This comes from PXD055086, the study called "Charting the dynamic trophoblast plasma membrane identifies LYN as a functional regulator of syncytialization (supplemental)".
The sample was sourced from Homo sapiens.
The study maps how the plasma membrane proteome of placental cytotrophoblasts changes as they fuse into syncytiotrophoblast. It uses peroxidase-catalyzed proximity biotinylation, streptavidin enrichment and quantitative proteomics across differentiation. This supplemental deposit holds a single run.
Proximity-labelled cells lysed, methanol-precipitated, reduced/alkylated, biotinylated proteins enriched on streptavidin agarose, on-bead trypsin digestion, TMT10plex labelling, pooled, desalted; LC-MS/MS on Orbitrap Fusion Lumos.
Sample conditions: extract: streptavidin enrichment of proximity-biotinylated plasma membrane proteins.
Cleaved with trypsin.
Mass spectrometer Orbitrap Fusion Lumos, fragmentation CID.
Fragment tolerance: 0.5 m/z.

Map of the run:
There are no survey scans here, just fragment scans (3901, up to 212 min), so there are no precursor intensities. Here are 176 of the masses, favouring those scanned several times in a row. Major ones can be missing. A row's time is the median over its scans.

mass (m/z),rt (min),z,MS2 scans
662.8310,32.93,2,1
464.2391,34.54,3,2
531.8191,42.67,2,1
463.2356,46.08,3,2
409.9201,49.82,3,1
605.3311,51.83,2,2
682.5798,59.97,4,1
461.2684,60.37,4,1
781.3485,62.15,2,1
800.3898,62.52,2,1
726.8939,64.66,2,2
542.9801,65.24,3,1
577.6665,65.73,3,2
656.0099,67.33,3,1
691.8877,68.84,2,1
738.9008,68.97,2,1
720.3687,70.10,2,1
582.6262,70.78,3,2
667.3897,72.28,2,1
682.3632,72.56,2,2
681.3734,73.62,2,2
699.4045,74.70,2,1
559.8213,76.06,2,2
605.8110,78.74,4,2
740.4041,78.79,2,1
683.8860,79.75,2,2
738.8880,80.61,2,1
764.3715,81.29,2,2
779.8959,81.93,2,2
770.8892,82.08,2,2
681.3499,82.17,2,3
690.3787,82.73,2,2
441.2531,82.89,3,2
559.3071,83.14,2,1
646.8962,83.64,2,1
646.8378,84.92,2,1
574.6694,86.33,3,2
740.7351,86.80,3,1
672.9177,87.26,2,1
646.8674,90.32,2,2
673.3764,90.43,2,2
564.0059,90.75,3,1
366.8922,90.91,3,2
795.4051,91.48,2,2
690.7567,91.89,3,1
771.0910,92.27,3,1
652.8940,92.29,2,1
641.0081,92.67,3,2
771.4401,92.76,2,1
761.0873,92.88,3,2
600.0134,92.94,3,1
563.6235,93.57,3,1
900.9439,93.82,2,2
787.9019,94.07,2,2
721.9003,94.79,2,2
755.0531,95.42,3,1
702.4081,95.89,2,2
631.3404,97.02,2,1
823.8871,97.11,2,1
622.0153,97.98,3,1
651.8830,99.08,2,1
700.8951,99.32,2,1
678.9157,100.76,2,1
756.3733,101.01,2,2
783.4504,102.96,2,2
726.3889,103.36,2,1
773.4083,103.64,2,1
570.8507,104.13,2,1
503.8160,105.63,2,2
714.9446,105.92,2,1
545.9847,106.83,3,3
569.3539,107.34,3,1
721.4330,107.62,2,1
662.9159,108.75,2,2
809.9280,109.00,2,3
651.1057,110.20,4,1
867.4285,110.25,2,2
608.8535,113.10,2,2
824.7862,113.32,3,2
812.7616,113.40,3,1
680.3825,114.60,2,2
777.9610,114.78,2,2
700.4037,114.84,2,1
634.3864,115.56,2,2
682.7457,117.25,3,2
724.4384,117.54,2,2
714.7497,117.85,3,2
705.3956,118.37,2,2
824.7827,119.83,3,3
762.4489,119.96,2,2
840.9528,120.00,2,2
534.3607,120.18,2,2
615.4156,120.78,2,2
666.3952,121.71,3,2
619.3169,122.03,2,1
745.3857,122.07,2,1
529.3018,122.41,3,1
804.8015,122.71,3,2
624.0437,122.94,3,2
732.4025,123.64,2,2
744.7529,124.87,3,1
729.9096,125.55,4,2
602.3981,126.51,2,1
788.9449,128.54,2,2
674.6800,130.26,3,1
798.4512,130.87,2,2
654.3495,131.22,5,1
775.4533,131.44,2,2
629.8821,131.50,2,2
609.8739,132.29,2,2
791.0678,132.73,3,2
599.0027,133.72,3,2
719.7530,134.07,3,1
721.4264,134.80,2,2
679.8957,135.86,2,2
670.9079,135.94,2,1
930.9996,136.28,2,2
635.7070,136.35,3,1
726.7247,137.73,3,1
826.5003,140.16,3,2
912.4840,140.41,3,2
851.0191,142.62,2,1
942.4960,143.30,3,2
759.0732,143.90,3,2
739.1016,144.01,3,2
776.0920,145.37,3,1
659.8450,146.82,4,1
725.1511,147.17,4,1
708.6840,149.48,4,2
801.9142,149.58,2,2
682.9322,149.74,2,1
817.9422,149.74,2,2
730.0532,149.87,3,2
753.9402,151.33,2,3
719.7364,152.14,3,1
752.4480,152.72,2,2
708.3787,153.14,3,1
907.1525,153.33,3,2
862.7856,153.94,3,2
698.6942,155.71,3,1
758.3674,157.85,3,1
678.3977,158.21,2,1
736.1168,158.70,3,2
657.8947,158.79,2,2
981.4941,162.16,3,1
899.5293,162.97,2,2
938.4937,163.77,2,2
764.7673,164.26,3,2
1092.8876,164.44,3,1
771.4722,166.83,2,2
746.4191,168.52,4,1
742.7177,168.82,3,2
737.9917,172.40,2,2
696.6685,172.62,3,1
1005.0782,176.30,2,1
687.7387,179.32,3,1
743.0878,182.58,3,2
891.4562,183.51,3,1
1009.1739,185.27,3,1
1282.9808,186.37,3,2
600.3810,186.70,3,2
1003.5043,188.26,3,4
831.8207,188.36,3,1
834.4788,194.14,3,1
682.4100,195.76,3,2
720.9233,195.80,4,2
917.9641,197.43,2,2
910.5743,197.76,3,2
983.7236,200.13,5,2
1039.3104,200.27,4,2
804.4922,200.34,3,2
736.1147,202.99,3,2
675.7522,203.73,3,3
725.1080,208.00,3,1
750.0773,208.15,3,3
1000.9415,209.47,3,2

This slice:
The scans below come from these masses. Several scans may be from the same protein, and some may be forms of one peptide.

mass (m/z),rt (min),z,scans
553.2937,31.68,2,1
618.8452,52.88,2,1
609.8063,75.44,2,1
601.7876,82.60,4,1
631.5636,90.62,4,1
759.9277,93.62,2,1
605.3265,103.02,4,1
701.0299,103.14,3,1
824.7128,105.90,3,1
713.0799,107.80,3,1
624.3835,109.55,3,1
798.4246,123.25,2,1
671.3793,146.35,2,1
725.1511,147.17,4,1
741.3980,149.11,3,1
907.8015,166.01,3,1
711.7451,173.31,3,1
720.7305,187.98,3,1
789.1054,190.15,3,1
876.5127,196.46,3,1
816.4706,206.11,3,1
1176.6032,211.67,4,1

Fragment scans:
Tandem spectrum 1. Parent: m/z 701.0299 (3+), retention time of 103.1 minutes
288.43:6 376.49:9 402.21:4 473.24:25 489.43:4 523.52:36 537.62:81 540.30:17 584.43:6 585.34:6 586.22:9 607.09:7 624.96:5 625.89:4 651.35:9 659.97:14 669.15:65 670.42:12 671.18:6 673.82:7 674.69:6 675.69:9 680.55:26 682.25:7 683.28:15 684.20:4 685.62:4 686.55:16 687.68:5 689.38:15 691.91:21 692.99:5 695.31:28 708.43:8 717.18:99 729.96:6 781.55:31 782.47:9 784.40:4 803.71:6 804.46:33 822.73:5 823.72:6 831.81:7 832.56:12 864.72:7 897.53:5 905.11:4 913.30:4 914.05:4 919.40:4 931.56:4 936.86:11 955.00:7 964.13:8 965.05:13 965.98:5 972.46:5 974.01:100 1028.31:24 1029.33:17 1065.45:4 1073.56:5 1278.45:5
Proposed peptide: [TMT6plex]-GK[TMT6plex]WNEPFDETYTR [99%]
Protein: Serpin B9 (SERPINB9, P50453)
Fragment annotation: 717.18 [b8^2+]; 537.62 [b5^2+]; 669.15 [y5]; 781.55 [b9^2+]; 695.31 [precursor-H2O^3+]; 473.24 [b4^2+]; 1028.31 [y8]; 1029.33 [y8 13C]; 540.30 [y4]; 586.22 [b6^2+]; 964.13 [b12^2+]; 831.81 [b10^2+]; 1073.56 [b5]; 784.40 [y6]

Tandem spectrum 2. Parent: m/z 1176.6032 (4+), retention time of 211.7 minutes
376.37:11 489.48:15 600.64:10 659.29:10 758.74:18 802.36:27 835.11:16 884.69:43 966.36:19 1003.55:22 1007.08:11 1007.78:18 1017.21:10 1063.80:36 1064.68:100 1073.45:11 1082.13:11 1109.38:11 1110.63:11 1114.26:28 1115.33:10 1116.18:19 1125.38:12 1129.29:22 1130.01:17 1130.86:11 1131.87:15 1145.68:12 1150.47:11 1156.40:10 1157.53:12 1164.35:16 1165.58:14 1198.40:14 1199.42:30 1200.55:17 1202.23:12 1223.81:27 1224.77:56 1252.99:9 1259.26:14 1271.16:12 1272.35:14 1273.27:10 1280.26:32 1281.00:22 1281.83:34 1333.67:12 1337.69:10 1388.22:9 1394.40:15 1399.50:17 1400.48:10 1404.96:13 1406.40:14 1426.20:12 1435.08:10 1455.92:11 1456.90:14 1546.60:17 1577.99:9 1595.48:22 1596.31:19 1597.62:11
Proposed peptide: [TMT6plex]-VTDADAPNTPAWEAVYTILNDDGGQFVVTTNPVNNDGILK[TMT6plex] [90%]
Protein: Cadherin-1 (CDH1, P12830)
Fragment annotation: 884.69 [b15^2+]; 1280.26 [y22^2+]; 802.36 [b6]; 1223.81 [y21^2+]; 1595.48 [b28^2+]; 489.48 [y2]; 376.37 [y1]; 1109.38 [y19^2+]; 1597.62 [b13]; 659.29 [y4]

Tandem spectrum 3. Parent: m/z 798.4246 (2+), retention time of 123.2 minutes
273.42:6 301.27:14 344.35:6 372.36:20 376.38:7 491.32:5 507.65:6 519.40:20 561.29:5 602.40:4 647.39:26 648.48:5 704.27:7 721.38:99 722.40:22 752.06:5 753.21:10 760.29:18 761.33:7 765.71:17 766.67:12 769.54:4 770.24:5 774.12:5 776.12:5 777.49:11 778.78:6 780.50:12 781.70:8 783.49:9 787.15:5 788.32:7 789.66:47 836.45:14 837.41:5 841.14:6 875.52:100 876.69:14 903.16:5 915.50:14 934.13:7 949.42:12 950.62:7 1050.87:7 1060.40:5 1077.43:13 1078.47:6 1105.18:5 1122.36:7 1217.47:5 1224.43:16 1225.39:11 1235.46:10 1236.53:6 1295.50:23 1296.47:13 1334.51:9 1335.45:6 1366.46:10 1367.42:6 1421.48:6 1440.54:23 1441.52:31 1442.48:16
Proposed peptide: [TMT6plex]-AAFQLDC[Carbamidomethyl]SIVSR [99%]
Protein: Immunoglobulin superfamily member 3 (IGSF3, O75054)
Fragment annotation: 875.52 [b6]; 721.38 [y6]; 789.66 [precursor-H2O^2+]; 647.39 [b4]; 1295.50 [y11]; 722.40 [y6 13C]; 372.36 [b2]; 519.40 [b3]; 760.29 [b5]; 1224.43 [y10]; 301.27 [b1]; 836.45 [y7]; 876.69 [b6 13C]; 1077.43 [y9]; 1296.47 [y11 13C]; 949.42 [y8]; 1225.39 [y10 13C]; 1235.46 [b9]; 1334.51 [b10]; 761.33 [b5 13C]; 704.27 [y6-NH3]; 1236.53 [b9 13C]; 1335.45 [b10 13C]; 1078.47 [y9 13C]; 273.42 [a1]; 491.32 [a3]; 1060.40 [y9-NH3]; 837.41 [y7 13C]; 561.29 [y5]

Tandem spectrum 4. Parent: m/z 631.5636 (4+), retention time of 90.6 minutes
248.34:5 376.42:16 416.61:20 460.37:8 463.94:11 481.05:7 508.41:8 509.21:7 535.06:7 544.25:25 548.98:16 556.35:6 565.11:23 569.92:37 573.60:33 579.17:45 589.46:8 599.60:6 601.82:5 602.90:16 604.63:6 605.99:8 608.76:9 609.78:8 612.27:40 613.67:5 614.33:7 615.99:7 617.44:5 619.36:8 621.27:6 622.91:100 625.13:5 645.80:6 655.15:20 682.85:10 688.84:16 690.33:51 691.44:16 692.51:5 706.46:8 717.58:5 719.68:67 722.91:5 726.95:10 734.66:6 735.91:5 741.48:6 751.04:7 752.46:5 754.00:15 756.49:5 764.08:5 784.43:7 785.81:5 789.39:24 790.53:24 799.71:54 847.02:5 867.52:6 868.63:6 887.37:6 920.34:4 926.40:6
Proposed peptide: [TMT6plex]-K[TMT6plex]EDEGQYEC[Carbamidomethyl]HVTEWVR [99%]
Protein: Immunoglobulin superfamily member 3 (IGSF3, O75054)
Fragment annotation: 719.68 [b8^2+]; 799.71 [b9^2+]; 690.33 [y5]; 579.17 [b10^3+]; 612.27 [b11^3+]; 573.60 [b6^2+]; 544.25 [y8^2+]; 789.39 [y6]; 565.11 [y13^3+]; 416.61 [b3^2+]; 655.15 [b7^2+]; 688.84 [b13^3+]; 691.44 [y5 13C]; 754.00 [y11^2+]; 463.94 [y7^2+]; 608.76 [y9^2+]; 589.46 [y4]; 926.40 [y7]; 847.02 [y13^2+]

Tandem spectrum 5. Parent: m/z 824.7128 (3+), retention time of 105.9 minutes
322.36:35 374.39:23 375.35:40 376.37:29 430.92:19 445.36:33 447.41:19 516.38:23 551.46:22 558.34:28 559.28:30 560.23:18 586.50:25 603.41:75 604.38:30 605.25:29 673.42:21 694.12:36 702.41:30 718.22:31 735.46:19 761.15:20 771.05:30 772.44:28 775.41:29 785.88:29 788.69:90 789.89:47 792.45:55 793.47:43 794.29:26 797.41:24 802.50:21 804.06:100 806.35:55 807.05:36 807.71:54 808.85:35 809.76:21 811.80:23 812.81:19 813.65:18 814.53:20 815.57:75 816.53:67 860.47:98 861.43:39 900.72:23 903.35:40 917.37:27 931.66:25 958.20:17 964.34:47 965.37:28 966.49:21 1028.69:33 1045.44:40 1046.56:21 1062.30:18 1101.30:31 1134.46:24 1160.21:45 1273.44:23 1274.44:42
Proposed peptide: [TMT6plex]-ESWEAALTC[Carbamidomethyl]AC[Carbamidomethyl]PGHDTGQPR [90%]
Protein: Frizzled-5 (FZD5, Q13467)
Fragment annotation: 964.34 [y9]; 903.35 [b6]; 1101.30 [b18^2+]; 558.34 [y5]; 965.37 [y9 13C]; 900.72 [b14^2+]; 673.42 [y6]; 814.53 [b5-H2O]; 958.20 [b15^2+]

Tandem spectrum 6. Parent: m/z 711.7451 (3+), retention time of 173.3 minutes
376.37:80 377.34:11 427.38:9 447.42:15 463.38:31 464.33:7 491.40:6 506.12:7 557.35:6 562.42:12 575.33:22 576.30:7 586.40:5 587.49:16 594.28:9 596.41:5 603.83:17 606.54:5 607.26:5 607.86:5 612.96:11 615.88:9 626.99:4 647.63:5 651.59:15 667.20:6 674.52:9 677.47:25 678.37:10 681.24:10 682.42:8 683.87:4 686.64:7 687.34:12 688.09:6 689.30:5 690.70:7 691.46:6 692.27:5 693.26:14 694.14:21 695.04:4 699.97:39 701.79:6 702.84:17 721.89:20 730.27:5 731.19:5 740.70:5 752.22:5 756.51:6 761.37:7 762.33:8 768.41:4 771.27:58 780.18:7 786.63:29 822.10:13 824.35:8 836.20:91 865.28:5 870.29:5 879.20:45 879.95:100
Proposed peptide: [TMT6plex]-ELPLAADALTFAEVSK[TMT6plex] [99%]
Protein: Plakophilin-3 (PKP3, Q9Y446)
Fragment annotation: 879.95 [b15^2+]; 836.20 [b14^2+]; 376.37 [y1]; 463.38 [y2]; 786.63 [b13^2+]; 677.47 [b11-H2O^2+]; 721.89 [b12^2+]; 377.34 [y1 13C]; 612.96 [b10^2+]; 674.52 [y4-NH3]; 762.33 [y5]; 464.33 [y2 13C]

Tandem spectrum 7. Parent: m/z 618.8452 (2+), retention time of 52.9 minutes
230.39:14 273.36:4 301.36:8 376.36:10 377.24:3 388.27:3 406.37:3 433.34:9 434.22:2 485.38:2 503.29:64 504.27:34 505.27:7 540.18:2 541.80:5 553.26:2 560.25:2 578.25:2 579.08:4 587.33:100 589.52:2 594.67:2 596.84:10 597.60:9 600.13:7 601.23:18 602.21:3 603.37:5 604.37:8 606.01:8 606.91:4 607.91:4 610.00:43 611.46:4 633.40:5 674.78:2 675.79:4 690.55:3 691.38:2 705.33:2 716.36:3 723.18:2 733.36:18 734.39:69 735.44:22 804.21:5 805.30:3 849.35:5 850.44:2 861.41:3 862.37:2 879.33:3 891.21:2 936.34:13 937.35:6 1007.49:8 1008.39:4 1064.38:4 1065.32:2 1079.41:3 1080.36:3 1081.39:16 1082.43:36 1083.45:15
Proposed peptide: [TMT6plex]-ASDTEAGK[TMT6plex] [99%]
Protein: Immunoglobulin superfamily member 3 (IGSF3, O75054)
Fragment annotation: 734.39 [y5]; 503.29 [b3]; 610.00 [precursor-H2O^2+]; 735.44 [y5 13C]; 733.36 [b5]; 936.34 [y7]; 376.36 [y1]; 433.34 [y2]; 301.36 [b1]; 604.37 [b4]; 937.35 [y7 13C]; 633.40 [y4]; 273.36 [a1]; 388.27 [b2]; 377.24 [y1 13C]; 861.41 [b7]; 434.22 [y2 13C]; 862.37 [b7 13C]

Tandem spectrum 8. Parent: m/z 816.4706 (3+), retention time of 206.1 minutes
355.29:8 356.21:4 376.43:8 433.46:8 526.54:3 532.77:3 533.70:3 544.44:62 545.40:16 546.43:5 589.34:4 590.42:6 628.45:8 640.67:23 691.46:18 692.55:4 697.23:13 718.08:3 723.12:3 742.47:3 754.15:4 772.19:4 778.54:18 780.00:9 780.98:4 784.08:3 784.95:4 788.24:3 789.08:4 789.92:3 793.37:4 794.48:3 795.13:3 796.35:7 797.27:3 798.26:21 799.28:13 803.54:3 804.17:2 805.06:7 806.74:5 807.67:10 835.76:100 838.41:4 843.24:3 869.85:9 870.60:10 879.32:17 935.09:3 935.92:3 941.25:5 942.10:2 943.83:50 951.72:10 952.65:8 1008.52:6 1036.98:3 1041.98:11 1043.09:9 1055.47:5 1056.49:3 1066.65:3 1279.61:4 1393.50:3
Proposed peptide: [TMT6plex]-GLDIPLLDNVINYSFPAK[TMT6plex] [99%]
Protein: ATP-dependent RNA helicase DDX54 (DDX54, Q8TDD1)
Fragment annotation: 835.76 [b13^2+]; 544.44 [y3]; 943.83 [b15-H2O^2+]; 640.67 [b10^2+]; 691.46 [y4]; 778.54 [y5]; 879.32 [b14^2+]; 545.40 [y3 13C]; 697.23 [b11^2+]; 951.72 [b7]; 376.43 [y1]; 628.45 [b4]; 754.15 [b12^2+]; 692.55 [y4 13C]; 1066.65 [b8]

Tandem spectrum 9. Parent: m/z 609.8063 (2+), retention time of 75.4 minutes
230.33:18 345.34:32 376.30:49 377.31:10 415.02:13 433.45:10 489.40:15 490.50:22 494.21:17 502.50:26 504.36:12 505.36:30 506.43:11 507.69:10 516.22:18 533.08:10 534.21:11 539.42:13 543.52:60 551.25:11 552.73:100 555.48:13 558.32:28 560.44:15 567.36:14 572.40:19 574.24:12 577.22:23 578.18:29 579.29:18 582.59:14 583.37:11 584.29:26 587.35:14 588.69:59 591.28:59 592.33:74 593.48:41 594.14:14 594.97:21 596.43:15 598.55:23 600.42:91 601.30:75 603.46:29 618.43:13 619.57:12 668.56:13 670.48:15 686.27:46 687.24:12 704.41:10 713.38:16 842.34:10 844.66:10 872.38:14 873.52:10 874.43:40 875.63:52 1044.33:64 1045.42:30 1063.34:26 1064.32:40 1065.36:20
Proposed peptide: [TMT6plex]-DGGVQWGDR [98%]
Protein: Immunoglobulin superfamily member 3 (IGSF3, O75054)
Fragment annotation: 600.42 [precursor-H2O^2+]; 1044.33 [b8]; 686.27 [b5]; 874.43 [y8]; 345.34 [b1]; 1045.42 [b8 13C]; 558.32 [b4]; 516.22 [y4-NH3]; 872.38 [b6]; 687.24 [b5 13C]; 533.08 [y4]; 873.52 [b6 13C]

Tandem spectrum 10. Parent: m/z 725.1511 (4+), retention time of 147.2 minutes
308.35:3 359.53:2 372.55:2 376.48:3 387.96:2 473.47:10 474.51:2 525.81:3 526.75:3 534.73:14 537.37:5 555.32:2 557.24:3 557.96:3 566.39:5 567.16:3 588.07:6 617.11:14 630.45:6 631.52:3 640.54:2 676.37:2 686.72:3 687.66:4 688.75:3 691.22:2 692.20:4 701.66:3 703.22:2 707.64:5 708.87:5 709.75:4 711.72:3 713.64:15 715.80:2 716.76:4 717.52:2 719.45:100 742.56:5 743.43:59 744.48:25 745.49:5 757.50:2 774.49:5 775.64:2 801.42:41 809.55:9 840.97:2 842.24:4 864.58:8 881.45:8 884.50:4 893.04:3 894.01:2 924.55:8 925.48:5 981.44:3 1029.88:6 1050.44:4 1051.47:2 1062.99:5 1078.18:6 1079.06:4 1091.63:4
Proposed peptide: [TMT6plex]-DWVIPPISC[Carbamidomethyl]PENEK[TMT6plex]GPFPK[TMT6plex] [99%]
Protein: Cadherin-1 (CDH1, P12830)
Fragment annotation: 719.45 [y15^3+]; 743.43 [b4]; 801.42 [y10^2+]; 744.48 [b4 13C]; 534.73 [y10^3+]; 617.11 [y12^3+]; 473.47 [y2]; 924.55 [y12^2+]; 881.45 [y11^2+]; 1078.18 [y15^2+]; 630.45 [b3]; 774.49 [y5]; 775.64 [y5 13C]; 474.51 [y2 13C]

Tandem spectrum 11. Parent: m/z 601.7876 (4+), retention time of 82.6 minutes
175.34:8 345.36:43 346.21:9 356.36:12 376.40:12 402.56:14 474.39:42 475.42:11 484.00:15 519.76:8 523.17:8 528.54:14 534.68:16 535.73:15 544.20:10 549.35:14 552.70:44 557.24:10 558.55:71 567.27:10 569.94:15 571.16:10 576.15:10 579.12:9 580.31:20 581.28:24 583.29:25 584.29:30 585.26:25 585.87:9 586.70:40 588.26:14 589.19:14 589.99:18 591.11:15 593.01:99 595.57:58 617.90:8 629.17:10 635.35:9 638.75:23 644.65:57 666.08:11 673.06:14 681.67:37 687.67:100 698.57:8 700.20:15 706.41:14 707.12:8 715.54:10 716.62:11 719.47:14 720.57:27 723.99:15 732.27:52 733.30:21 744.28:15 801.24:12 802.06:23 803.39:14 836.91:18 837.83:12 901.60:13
Proposed peptide: [TMT6plex]-TTHNSAFEYGTYAEEEGLR [99%]
Protein: Immunoglobulin superfamily member 3 (IGSF3, O75054)
Fragment annotation: 644.65 [y11^2+]; 732.27 [y6]; 345.36 [y3]; 474.39 [y4]; 733.30 [y6 13C]; 836.91 [b13^2+]; 534.68 [y9^2+]; 484.00 [y8^2+]; 803.39 [y7]; 901.60 [b14^2+]; 475.42 [y4 13C]; 175.34 [y1]

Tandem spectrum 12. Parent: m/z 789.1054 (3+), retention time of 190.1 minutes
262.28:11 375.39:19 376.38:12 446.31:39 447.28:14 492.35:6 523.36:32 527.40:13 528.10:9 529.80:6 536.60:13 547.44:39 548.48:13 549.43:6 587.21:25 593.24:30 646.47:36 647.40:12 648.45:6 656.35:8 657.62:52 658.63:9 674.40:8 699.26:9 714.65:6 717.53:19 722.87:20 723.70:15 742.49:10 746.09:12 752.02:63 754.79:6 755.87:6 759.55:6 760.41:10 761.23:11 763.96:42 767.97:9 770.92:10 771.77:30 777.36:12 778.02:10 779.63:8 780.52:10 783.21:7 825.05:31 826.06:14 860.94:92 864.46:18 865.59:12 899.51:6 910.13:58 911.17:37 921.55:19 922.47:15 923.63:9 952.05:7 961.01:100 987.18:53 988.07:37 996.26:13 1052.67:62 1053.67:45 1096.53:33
Proposed peptide: [TMT6plex]-ASTPISITALEMGFAVTAISR [99%]
Protein: Immunoglobulin superfamily member 3 (IGSF3, O75054)
Fragment annotation: 961.01 [b17^2+]; 860.94 [b15^2+]; 1052.67 [y10 or b19^2+]; 910.13 [b16^2+]; 987.18 [b18-H2O^2+]; 657.62 [b11^2+]; 446.31 [y4]; 547.44 [y5]; 646.47 [y6]; 1096.53 [b20^2+]; 825.05 [b14^2+]; 593.24 [b10^2+]; 722.87 [b12^2+]; 921.55 [y9]; 375.39 [y3]; 717.53 [y7]; 864.46 [y8]; 447.28 [y4 13C]; 996.26 [b18^2+]; 548.48 [y5 13C]; 647.40 [y6 13C]; 865.59 [y8 13C]; 262.28 [y2]; 742.49 [b13-H2O^2+]; 674.40 [y13-H2O^2+]; 783.21 [precursor-H2O^3+]; 899.51 [b7]

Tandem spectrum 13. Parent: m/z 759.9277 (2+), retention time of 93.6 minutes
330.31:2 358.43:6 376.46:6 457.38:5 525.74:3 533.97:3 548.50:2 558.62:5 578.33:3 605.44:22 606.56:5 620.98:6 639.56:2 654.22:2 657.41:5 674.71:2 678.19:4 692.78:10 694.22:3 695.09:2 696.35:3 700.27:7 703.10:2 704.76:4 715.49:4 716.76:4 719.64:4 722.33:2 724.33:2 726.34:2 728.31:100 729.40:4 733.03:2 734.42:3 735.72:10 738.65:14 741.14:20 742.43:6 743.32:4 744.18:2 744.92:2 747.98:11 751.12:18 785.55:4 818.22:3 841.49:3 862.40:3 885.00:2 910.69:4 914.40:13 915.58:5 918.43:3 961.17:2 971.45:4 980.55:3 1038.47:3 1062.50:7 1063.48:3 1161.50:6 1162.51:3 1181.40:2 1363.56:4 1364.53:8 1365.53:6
Proposed peptide: [TMT6plex]-QVTVQEGPLYR [99%]
Protein: Immunoglobulin superfamily member 3 (IGSF3, O75054)
Fragment annotation: 605.44 [y5]; 751.12 [precursor-H2O^2+]; 914.40 [b6]; 1062.50 [y9]; 358.43 [b1]; 457.38 [b2]; 657.41 [b4]; 606.56 [y5 13C]; 915.58 [b6 13C]; 785.55 [b5]; 734.42 [y6]; 1063.48 [y9 13C]; 862.40 [y7]; 330.31 [a1]; 639.56 [b4-H2O]; 548.50 [y4]

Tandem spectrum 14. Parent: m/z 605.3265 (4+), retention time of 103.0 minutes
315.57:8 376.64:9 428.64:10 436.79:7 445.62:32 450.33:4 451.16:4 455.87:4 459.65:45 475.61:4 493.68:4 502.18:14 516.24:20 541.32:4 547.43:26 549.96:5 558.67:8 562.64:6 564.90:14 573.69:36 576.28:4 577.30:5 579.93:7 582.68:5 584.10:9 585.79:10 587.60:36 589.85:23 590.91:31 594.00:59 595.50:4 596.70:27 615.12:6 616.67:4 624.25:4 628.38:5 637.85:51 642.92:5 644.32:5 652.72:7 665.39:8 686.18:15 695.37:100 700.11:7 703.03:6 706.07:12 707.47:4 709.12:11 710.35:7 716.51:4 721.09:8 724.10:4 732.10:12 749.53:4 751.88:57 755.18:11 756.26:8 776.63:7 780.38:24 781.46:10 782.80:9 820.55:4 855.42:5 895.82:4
Proposed peptide: [TMT6plex]-SYGQDHLDTGLFPEK[TMT6plex]PR [99%]
Protein: Sodium-dependent multivitamin transporter (SLC5A6, Q9Y289)
Fragment annotation: 695.37 [y10^2+]; 751.88 [y11^2+]; 637.85 [y9^2+]; 459.65 [b6^2+]; 573.69 [b8^2+]; 780.38 [b5]; 709.12 [b11^2+]; 781.46 [b5 13C]; 782.80 [b12^2+]; 558.67 [y7^2+]; 665.39 [b4]; 855.42 [y5]

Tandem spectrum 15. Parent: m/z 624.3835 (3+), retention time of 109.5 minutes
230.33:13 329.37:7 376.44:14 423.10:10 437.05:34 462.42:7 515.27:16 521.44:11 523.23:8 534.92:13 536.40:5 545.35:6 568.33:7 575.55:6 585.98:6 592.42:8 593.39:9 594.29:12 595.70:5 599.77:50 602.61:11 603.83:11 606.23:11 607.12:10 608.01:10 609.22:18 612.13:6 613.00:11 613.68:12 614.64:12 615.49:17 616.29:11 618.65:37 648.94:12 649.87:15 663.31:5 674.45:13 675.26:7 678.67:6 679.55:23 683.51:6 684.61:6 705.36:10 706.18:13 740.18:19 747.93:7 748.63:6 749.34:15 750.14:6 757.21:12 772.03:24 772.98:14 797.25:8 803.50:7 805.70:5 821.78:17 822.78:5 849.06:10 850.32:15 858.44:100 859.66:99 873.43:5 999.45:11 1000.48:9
Proposed peptide: [TMT6plex]-VGEK[TMT6plex]PVEVISLSR [99%]
Protein: Immunoglobulin superfamily member 3 (IGSF3, O75054)
Fragment annotation: 599.77 [b7^2+]; 618.65 [precursor-H2O^3+]; 437.05 [b4^2+]; 772.03 [y12^2+]; 740.18 [b10-H2O^2+]; 515.27 [b3]; 749.34 [b10^2+]; 534.92 [b6^2+]; 674.45 [y6]; 648.94 [b8^2+]; 999.45 [y9]; 849.06 [b12^2+]; 705.36 [b9^2+]; 803.50 [y7]; 675.26 [y6 13C]; 462.42 [y4]; 805.70 [b11^2+]

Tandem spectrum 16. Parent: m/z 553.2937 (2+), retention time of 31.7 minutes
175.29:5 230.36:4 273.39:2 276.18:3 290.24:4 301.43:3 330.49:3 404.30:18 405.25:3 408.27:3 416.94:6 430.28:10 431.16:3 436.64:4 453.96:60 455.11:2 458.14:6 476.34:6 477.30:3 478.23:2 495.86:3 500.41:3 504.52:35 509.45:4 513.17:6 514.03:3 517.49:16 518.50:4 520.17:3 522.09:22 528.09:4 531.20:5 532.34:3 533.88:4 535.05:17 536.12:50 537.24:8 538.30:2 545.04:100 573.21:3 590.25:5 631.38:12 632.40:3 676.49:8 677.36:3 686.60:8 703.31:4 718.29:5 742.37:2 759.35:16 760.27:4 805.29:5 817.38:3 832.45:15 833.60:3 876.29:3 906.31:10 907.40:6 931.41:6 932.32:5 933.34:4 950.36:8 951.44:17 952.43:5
Proposed peptide: [TMT6plex]-AESSNNVR [99%]
Protein: Immunoglobulin superfamily member 3 (IGSF3, O75054)
Fragment annotation: 517.49 [b3]; 832.45 [b6]; 430.28 [b2]; 676.49 [y6]; 931.41 [b7]; 805.29 [y7]; 175.29 [y1]; 718.29 [b5]; 518.50 [b3 13C]; 431.16 [b2 13C]; 833.60 [b6 13C]; 301.43 [b1]; 677.36 [y6 13C]; 273.39 [a1]

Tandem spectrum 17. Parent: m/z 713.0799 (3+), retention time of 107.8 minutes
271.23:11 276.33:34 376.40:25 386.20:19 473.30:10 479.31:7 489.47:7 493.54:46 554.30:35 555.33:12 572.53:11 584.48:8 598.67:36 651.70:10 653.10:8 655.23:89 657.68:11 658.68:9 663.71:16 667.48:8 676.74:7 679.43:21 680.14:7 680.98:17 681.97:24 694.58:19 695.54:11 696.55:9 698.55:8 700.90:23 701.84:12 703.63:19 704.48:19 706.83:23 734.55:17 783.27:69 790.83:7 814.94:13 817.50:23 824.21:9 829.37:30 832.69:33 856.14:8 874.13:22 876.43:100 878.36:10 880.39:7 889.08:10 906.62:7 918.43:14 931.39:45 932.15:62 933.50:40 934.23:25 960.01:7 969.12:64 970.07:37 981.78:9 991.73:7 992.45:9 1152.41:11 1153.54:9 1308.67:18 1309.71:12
Proposed peptide: [TMT6plex]-AVVK[TMT6plex]EPLLPPEDDTR [98%]
Protein: Cadherin-1 (CDH1, P12830)
Fragment annotation: 655.23 [b8^2+]; 493.54 [b5^2+]; 931.39 [b13^2+]; 598.67 [b7^2+]; 276.33 [y2]; 829.37 [y7]; 874.13 [b12^2+]; 703.63 [b9^2+]; 694.58 [b9-H2O^2+]; 1152.41 [y10]; 1153.54 [y10 13C]

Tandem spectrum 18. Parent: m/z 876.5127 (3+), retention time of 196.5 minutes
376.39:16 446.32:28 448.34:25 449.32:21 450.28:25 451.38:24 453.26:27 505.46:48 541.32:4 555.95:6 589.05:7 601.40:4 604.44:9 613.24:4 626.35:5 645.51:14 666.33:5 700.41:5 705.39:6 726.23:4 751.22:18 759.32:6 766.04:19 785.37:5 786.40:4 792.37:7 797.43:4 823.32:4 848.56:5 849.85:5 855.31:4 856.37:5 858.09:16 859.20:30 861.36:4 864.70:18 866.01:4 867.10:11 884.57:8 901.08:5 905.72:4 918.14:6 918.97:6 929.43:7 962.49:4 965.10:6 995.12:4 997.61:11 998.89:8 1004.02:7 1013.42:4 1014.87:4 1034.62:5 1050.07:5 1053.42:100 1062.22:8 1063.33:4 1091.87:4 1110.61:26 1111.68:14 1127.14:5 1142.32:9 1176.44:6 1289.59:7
Proposed peptide: [TMT6plex]-ELSLLVLLPDDGVELSTVEK[TMT6plex] [99%]
Protein: Serpin B9 (SERPINB9, P50453)
Fragment annotation: 1053.42 [b18-H2O^2+]; 505.46 [y2]; 453.26 [y6^2+]; 1110.61 [b8]; 376.39 [y1]; 1111.68 [b8 13C]; 997.61 [b7]; 604.44 [y3]; 884.57 [b6]; 1062.22 [b18^2+]; 792.37 [y5]; 705.39 [y4]; 1034.62 [y7]; 541.32 [b3-H2O]; 905.72 [y6]

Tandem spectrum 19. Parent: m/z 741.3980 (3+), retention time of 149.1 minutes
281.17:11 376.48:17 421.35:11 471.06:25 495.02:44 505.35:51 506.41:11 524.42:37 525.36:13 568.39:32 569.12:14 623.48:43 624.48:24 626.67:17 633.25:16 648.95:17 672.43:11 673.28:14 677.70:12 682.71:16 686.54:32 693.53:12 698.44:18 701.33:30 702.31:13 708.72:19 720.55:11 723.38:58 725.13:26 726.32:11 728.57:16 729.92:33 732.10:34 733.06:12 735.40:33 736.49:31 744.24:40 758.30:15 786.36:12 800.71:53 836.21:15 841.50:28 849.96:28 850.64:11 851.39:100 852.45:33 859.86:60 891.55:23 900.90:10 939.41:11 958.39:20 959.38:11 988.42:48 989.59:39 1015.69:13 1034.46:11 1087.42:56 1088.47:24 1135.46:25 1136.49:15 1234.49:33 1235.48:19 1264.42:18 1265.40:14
Proposed peptide: [TMT6plex]-FQPVGTVEFHDLVTFTR [99%]
Protein: Immunoglobulin superfamily member 3 (IGSF3, O75054)
Fragment annotation: 851.39 [y7]; 859.86 [y15^2+]; 1087.42 [b8]; 800.71 [b12^2+]; 505.35 [b2]; 988.42 [y8]; 495.02 [y8^2+]; 623.48 [y5]; 744.24 [b11^2+]; 524.42 [y4]; 735.40 [precursor-H2O^3+]; 1234.49 [b9]; 852.45 [y7 13C]; 686.54 [b10^2+]; 568.39 [y9^2+]; 701.33 [b4]; 849.96 [b13^2+]; 1135.46 [y9]; 1088.47 [b8 13C]; 891.55 [b14-H2O^2+]; 958.39 [b7]; 1235.48 [b9 13C]; 1264.42 [y10]; 633.25 [y10^2+]; 682.71 [y11^2+]; 1136.49 [y9 13C]; 758.30 [b5]; 1265.40 [y10 13C]; 673.28 [y11-H2O^2+ or a4]; 702.31 [b4 13C]; 525.36 [y4 13C]; 1015.69 [b16-H2O^2+]; 959.38 [b7 13C]; 506.41 [b2 13C]; 900.90 [b14^2+]

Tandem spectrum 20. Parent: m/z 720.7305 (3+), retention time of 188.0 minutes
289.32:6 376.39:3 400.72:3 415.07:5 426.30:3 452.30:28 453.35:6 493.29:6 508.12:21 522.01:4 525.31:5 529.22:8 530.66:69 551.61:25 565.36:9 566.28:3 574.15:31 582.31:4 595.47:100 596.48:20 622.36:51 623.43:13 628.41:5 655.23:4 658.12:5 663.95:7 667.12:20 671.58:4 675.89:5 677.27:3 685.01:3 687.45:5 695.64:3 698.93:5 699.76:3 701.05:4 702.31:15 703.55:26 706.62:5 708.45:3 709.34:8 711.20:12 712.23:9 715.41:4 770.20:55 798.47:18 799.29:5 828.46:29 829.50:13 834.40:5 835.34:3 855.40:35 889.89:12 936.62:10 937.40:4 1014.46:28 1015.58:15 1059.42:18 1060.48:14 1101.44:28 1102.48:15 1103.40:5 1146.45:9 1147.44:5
Proposed peptide: [TMT6plex]-GLEWLWSPQIVGLYNR [99%]
Protein: Plakophilin-3 (PKP3, Q9Y446)
Fragment annotation: 530.66 [y9^2+]; 770.20 [b11^2+]; 622.36 [y5]; 855.40 [b13^2+]; 574.15 [y10^2+]; 828.46 [b5]; 1014.46 [b6]; 452.30 [y3]; 1101.44 [b7]; 667.12 [y11^2+]; 798.47 [b12^2+]; 1059.42 [y9]; 1102.48 [b7 13C]; 1015.58 [b6 13C]; 1060.48 [y9 13C]; 623.43 [y5 13C]; 829.50 [b5 13C]; 936.62 [b14^2+]; 565.36 [y4]; 1146.45 [y10]; 529.22 [b3]; 663.95 [b9^2+]; 453.35 [y3 13C]; 834.40 [y7]; 1147.44 [y10 13C]; 715.41 [b4]; 566.28 [y4 13C]; 835.34 [y7 13C]

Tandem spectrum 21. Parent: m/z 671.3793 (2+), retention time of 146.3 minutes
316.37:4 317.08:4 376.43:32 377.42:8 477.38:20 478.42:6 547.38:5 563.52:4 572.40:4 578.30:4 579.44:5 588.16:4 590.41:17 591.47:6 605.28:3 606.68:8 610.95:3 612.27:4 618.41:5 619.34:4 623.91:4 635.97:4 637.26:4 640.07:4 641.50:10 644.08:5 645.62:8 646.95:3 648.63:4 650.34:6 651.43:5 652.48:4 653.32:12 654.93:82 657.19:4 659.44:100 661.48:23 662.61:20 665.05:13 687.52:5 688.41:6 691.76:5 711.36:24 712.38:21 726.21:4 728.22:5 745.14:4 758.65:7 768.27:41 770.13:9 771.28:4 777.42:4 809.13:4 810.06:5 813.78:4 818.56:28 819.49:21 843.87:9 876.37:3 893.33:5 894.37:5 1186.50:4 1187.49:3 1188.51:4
Proposed peptide: [TMT6plex]-FAVAWYSLR [90%]
Protein: Immunoglobulin superfamily member 3 (IGSF3, O75054)
Fragment annotation: 590.41 [a4]; 618.41 [b4]; 547.38 [b3]; 777.42 [y6-H2O]

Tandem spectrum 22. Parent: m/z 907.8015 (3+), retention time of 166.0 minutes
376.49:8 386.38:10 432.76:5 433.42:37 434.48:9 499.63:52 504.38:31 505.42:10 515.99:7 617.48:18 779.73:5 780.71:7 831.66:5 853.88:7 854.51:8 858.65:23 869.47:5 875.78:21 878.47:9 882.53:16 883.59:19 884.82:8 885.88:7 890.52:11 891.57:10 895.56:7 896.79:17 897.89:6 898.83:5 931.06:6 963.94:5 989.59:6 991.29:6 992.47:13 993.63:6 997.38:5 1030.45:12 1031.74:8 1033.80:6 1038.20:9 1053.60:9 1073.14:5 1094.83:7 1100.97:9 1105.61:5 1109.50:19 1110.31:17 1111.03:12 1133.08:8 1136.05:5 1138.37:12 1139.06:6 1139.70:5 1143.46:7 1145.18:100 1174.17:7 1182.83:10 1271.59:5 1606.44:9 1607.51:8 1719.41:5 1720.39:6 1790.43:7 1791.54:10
Proposed peptide: [TMT6plex]-GVIPSSLFLQDDEDDDELAGK[TMT6plex] [99%]
Protein: Wolframin (WFS1, O76024)
Fragment annotation: 1145.18 [b19^2+]; 499.63 [b3]; 433.42 [y2]; 504.38 [y3]; 883.59 [b7]; 1109.50 [b18^2+]; 617.48 [y4]; 1030.45 [b8]; 505.42 [y3 13C]; 386.38 [b2]; 434.48 [y2 13C]; 376.49 [y1]; 931.06 [b15^2+]; 1136.05 [b19-H2O^2+]

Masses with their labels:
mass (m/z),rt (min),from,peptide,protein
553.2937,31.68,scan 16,[TMT6plex]-AESSNNVR,IGSF3
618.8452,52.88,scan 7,[TMT6plex]-ASDTEAGK[TMT6plex],IGSF3
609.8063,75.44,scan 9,[TMT6plex]-DGGVQWGDR,IGSF3
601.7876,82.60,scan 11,[TMT6plex]-TTHNSAFEYGTYAEEEGLR,IGSF3
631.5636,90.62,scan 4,[TMT6plex]-K[TMT6plex]EDEGQYEC[Carbamidomethyl]HVTEWVR,IGSF3
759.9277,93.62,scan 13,[TMT6plex]-QVTVQEGPLYR,IGSF3
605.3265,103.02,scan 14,[TMT6plex]-SYGQDHLDTGLFPEK[TMT6plex]PR,SLC5A6
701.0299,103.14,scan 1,[TMT6plex]-GK[TMT6plex]WNEPFDETYTR,SERPINB9
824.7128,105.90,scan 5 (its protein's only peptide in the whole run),[TMT6plex]-ESWEAALTC[Carbamidomethyl]AC[Carbamidomethyl]PGHDTGQPR,FZD5 (rests on one peptide)
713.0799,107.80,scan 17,[TMT6plex]-AVVK[TMT6plex]EPLLPPEDDTR,CDH1
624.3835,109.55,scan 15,[TMT6plex]-VGEK[TMT6plex]PVEVISLSR,IGSF3
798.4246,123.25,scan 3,[TMT6plex]-AAFQLDC[Carbamidomethyl]SIVSR,IGSF3
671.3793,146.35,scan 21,[TMT6plex]-FAVAWYSLR,IGSF3
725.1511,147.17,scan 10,[TMT6plex]-DWVIPPISC[Carbamidomethyl]PENEK[TMT6plex]GPFPK[TMT6plex],CDH1
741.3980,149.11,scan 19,[TMT6plex]-FQPVGTVEFHDLVTFTR,IGSF3
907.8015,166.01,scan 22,[TMT6plex]-GVIPSSLFLQDDEDDDELAGK[TMT6plex],WFS1
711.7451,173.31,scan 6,[TMT6plex]-ELPLAADALTFAEVSK[TMT6plex],PKP3
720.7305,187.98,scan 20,[TMT6plex]-GLEWLWSPQIVGLYNR,PKP3
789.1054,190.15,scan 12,[TMT6plex]-ASTPISITALEMGFAVTAISR,IGSF3
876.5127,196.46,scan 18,[TMT6plex]-ELSLLVLLPDDGVELSTVEK[TMT6plex],SERPINB9
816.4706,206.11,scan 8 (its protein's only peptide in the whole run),[TMT6plex]-GLDIPLLDNVINYSFPAK[TMT6plex],DDX54 (rests on one peptide)
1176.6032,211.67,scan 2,[TMT6plex]-VTDADAPNTPAWEAVYTILNDDGGQFVVTTNPVNNDGILK[TMT6plex],CDH1

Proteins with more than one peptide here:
- Scans 1 and 18: 2 peptides of Serpin B9 (SERPINB9, P50453). These scans cover residues 169-181 and 225-244 of its 376 residues.
- Scans 2, 10 and 17: 3 peptides of Cadherin-1 (CDH1, P12830). These scans cover residues 155-173, 398-437 and 735-749 of its 882 residues.
- Scans 3, 4, 7, 9, 11, 12, 13, 15, 16, 19 and 21: 11 peptides of Immunoglobulin superfamily member 3 (IGSF3, O75054). These scans cover residues 22-32, 188-200, 503-518, 532-552, 584-609, 622-629, 635-642, 733-751, 968-979 and 986-994 of its 1194 residues.
- Scans 6 and 20: 2 peptides of Plakophilin-3 (PKP3, Q9Y446). These scans cover residues 579-594 and 598-613 of its 797 residues.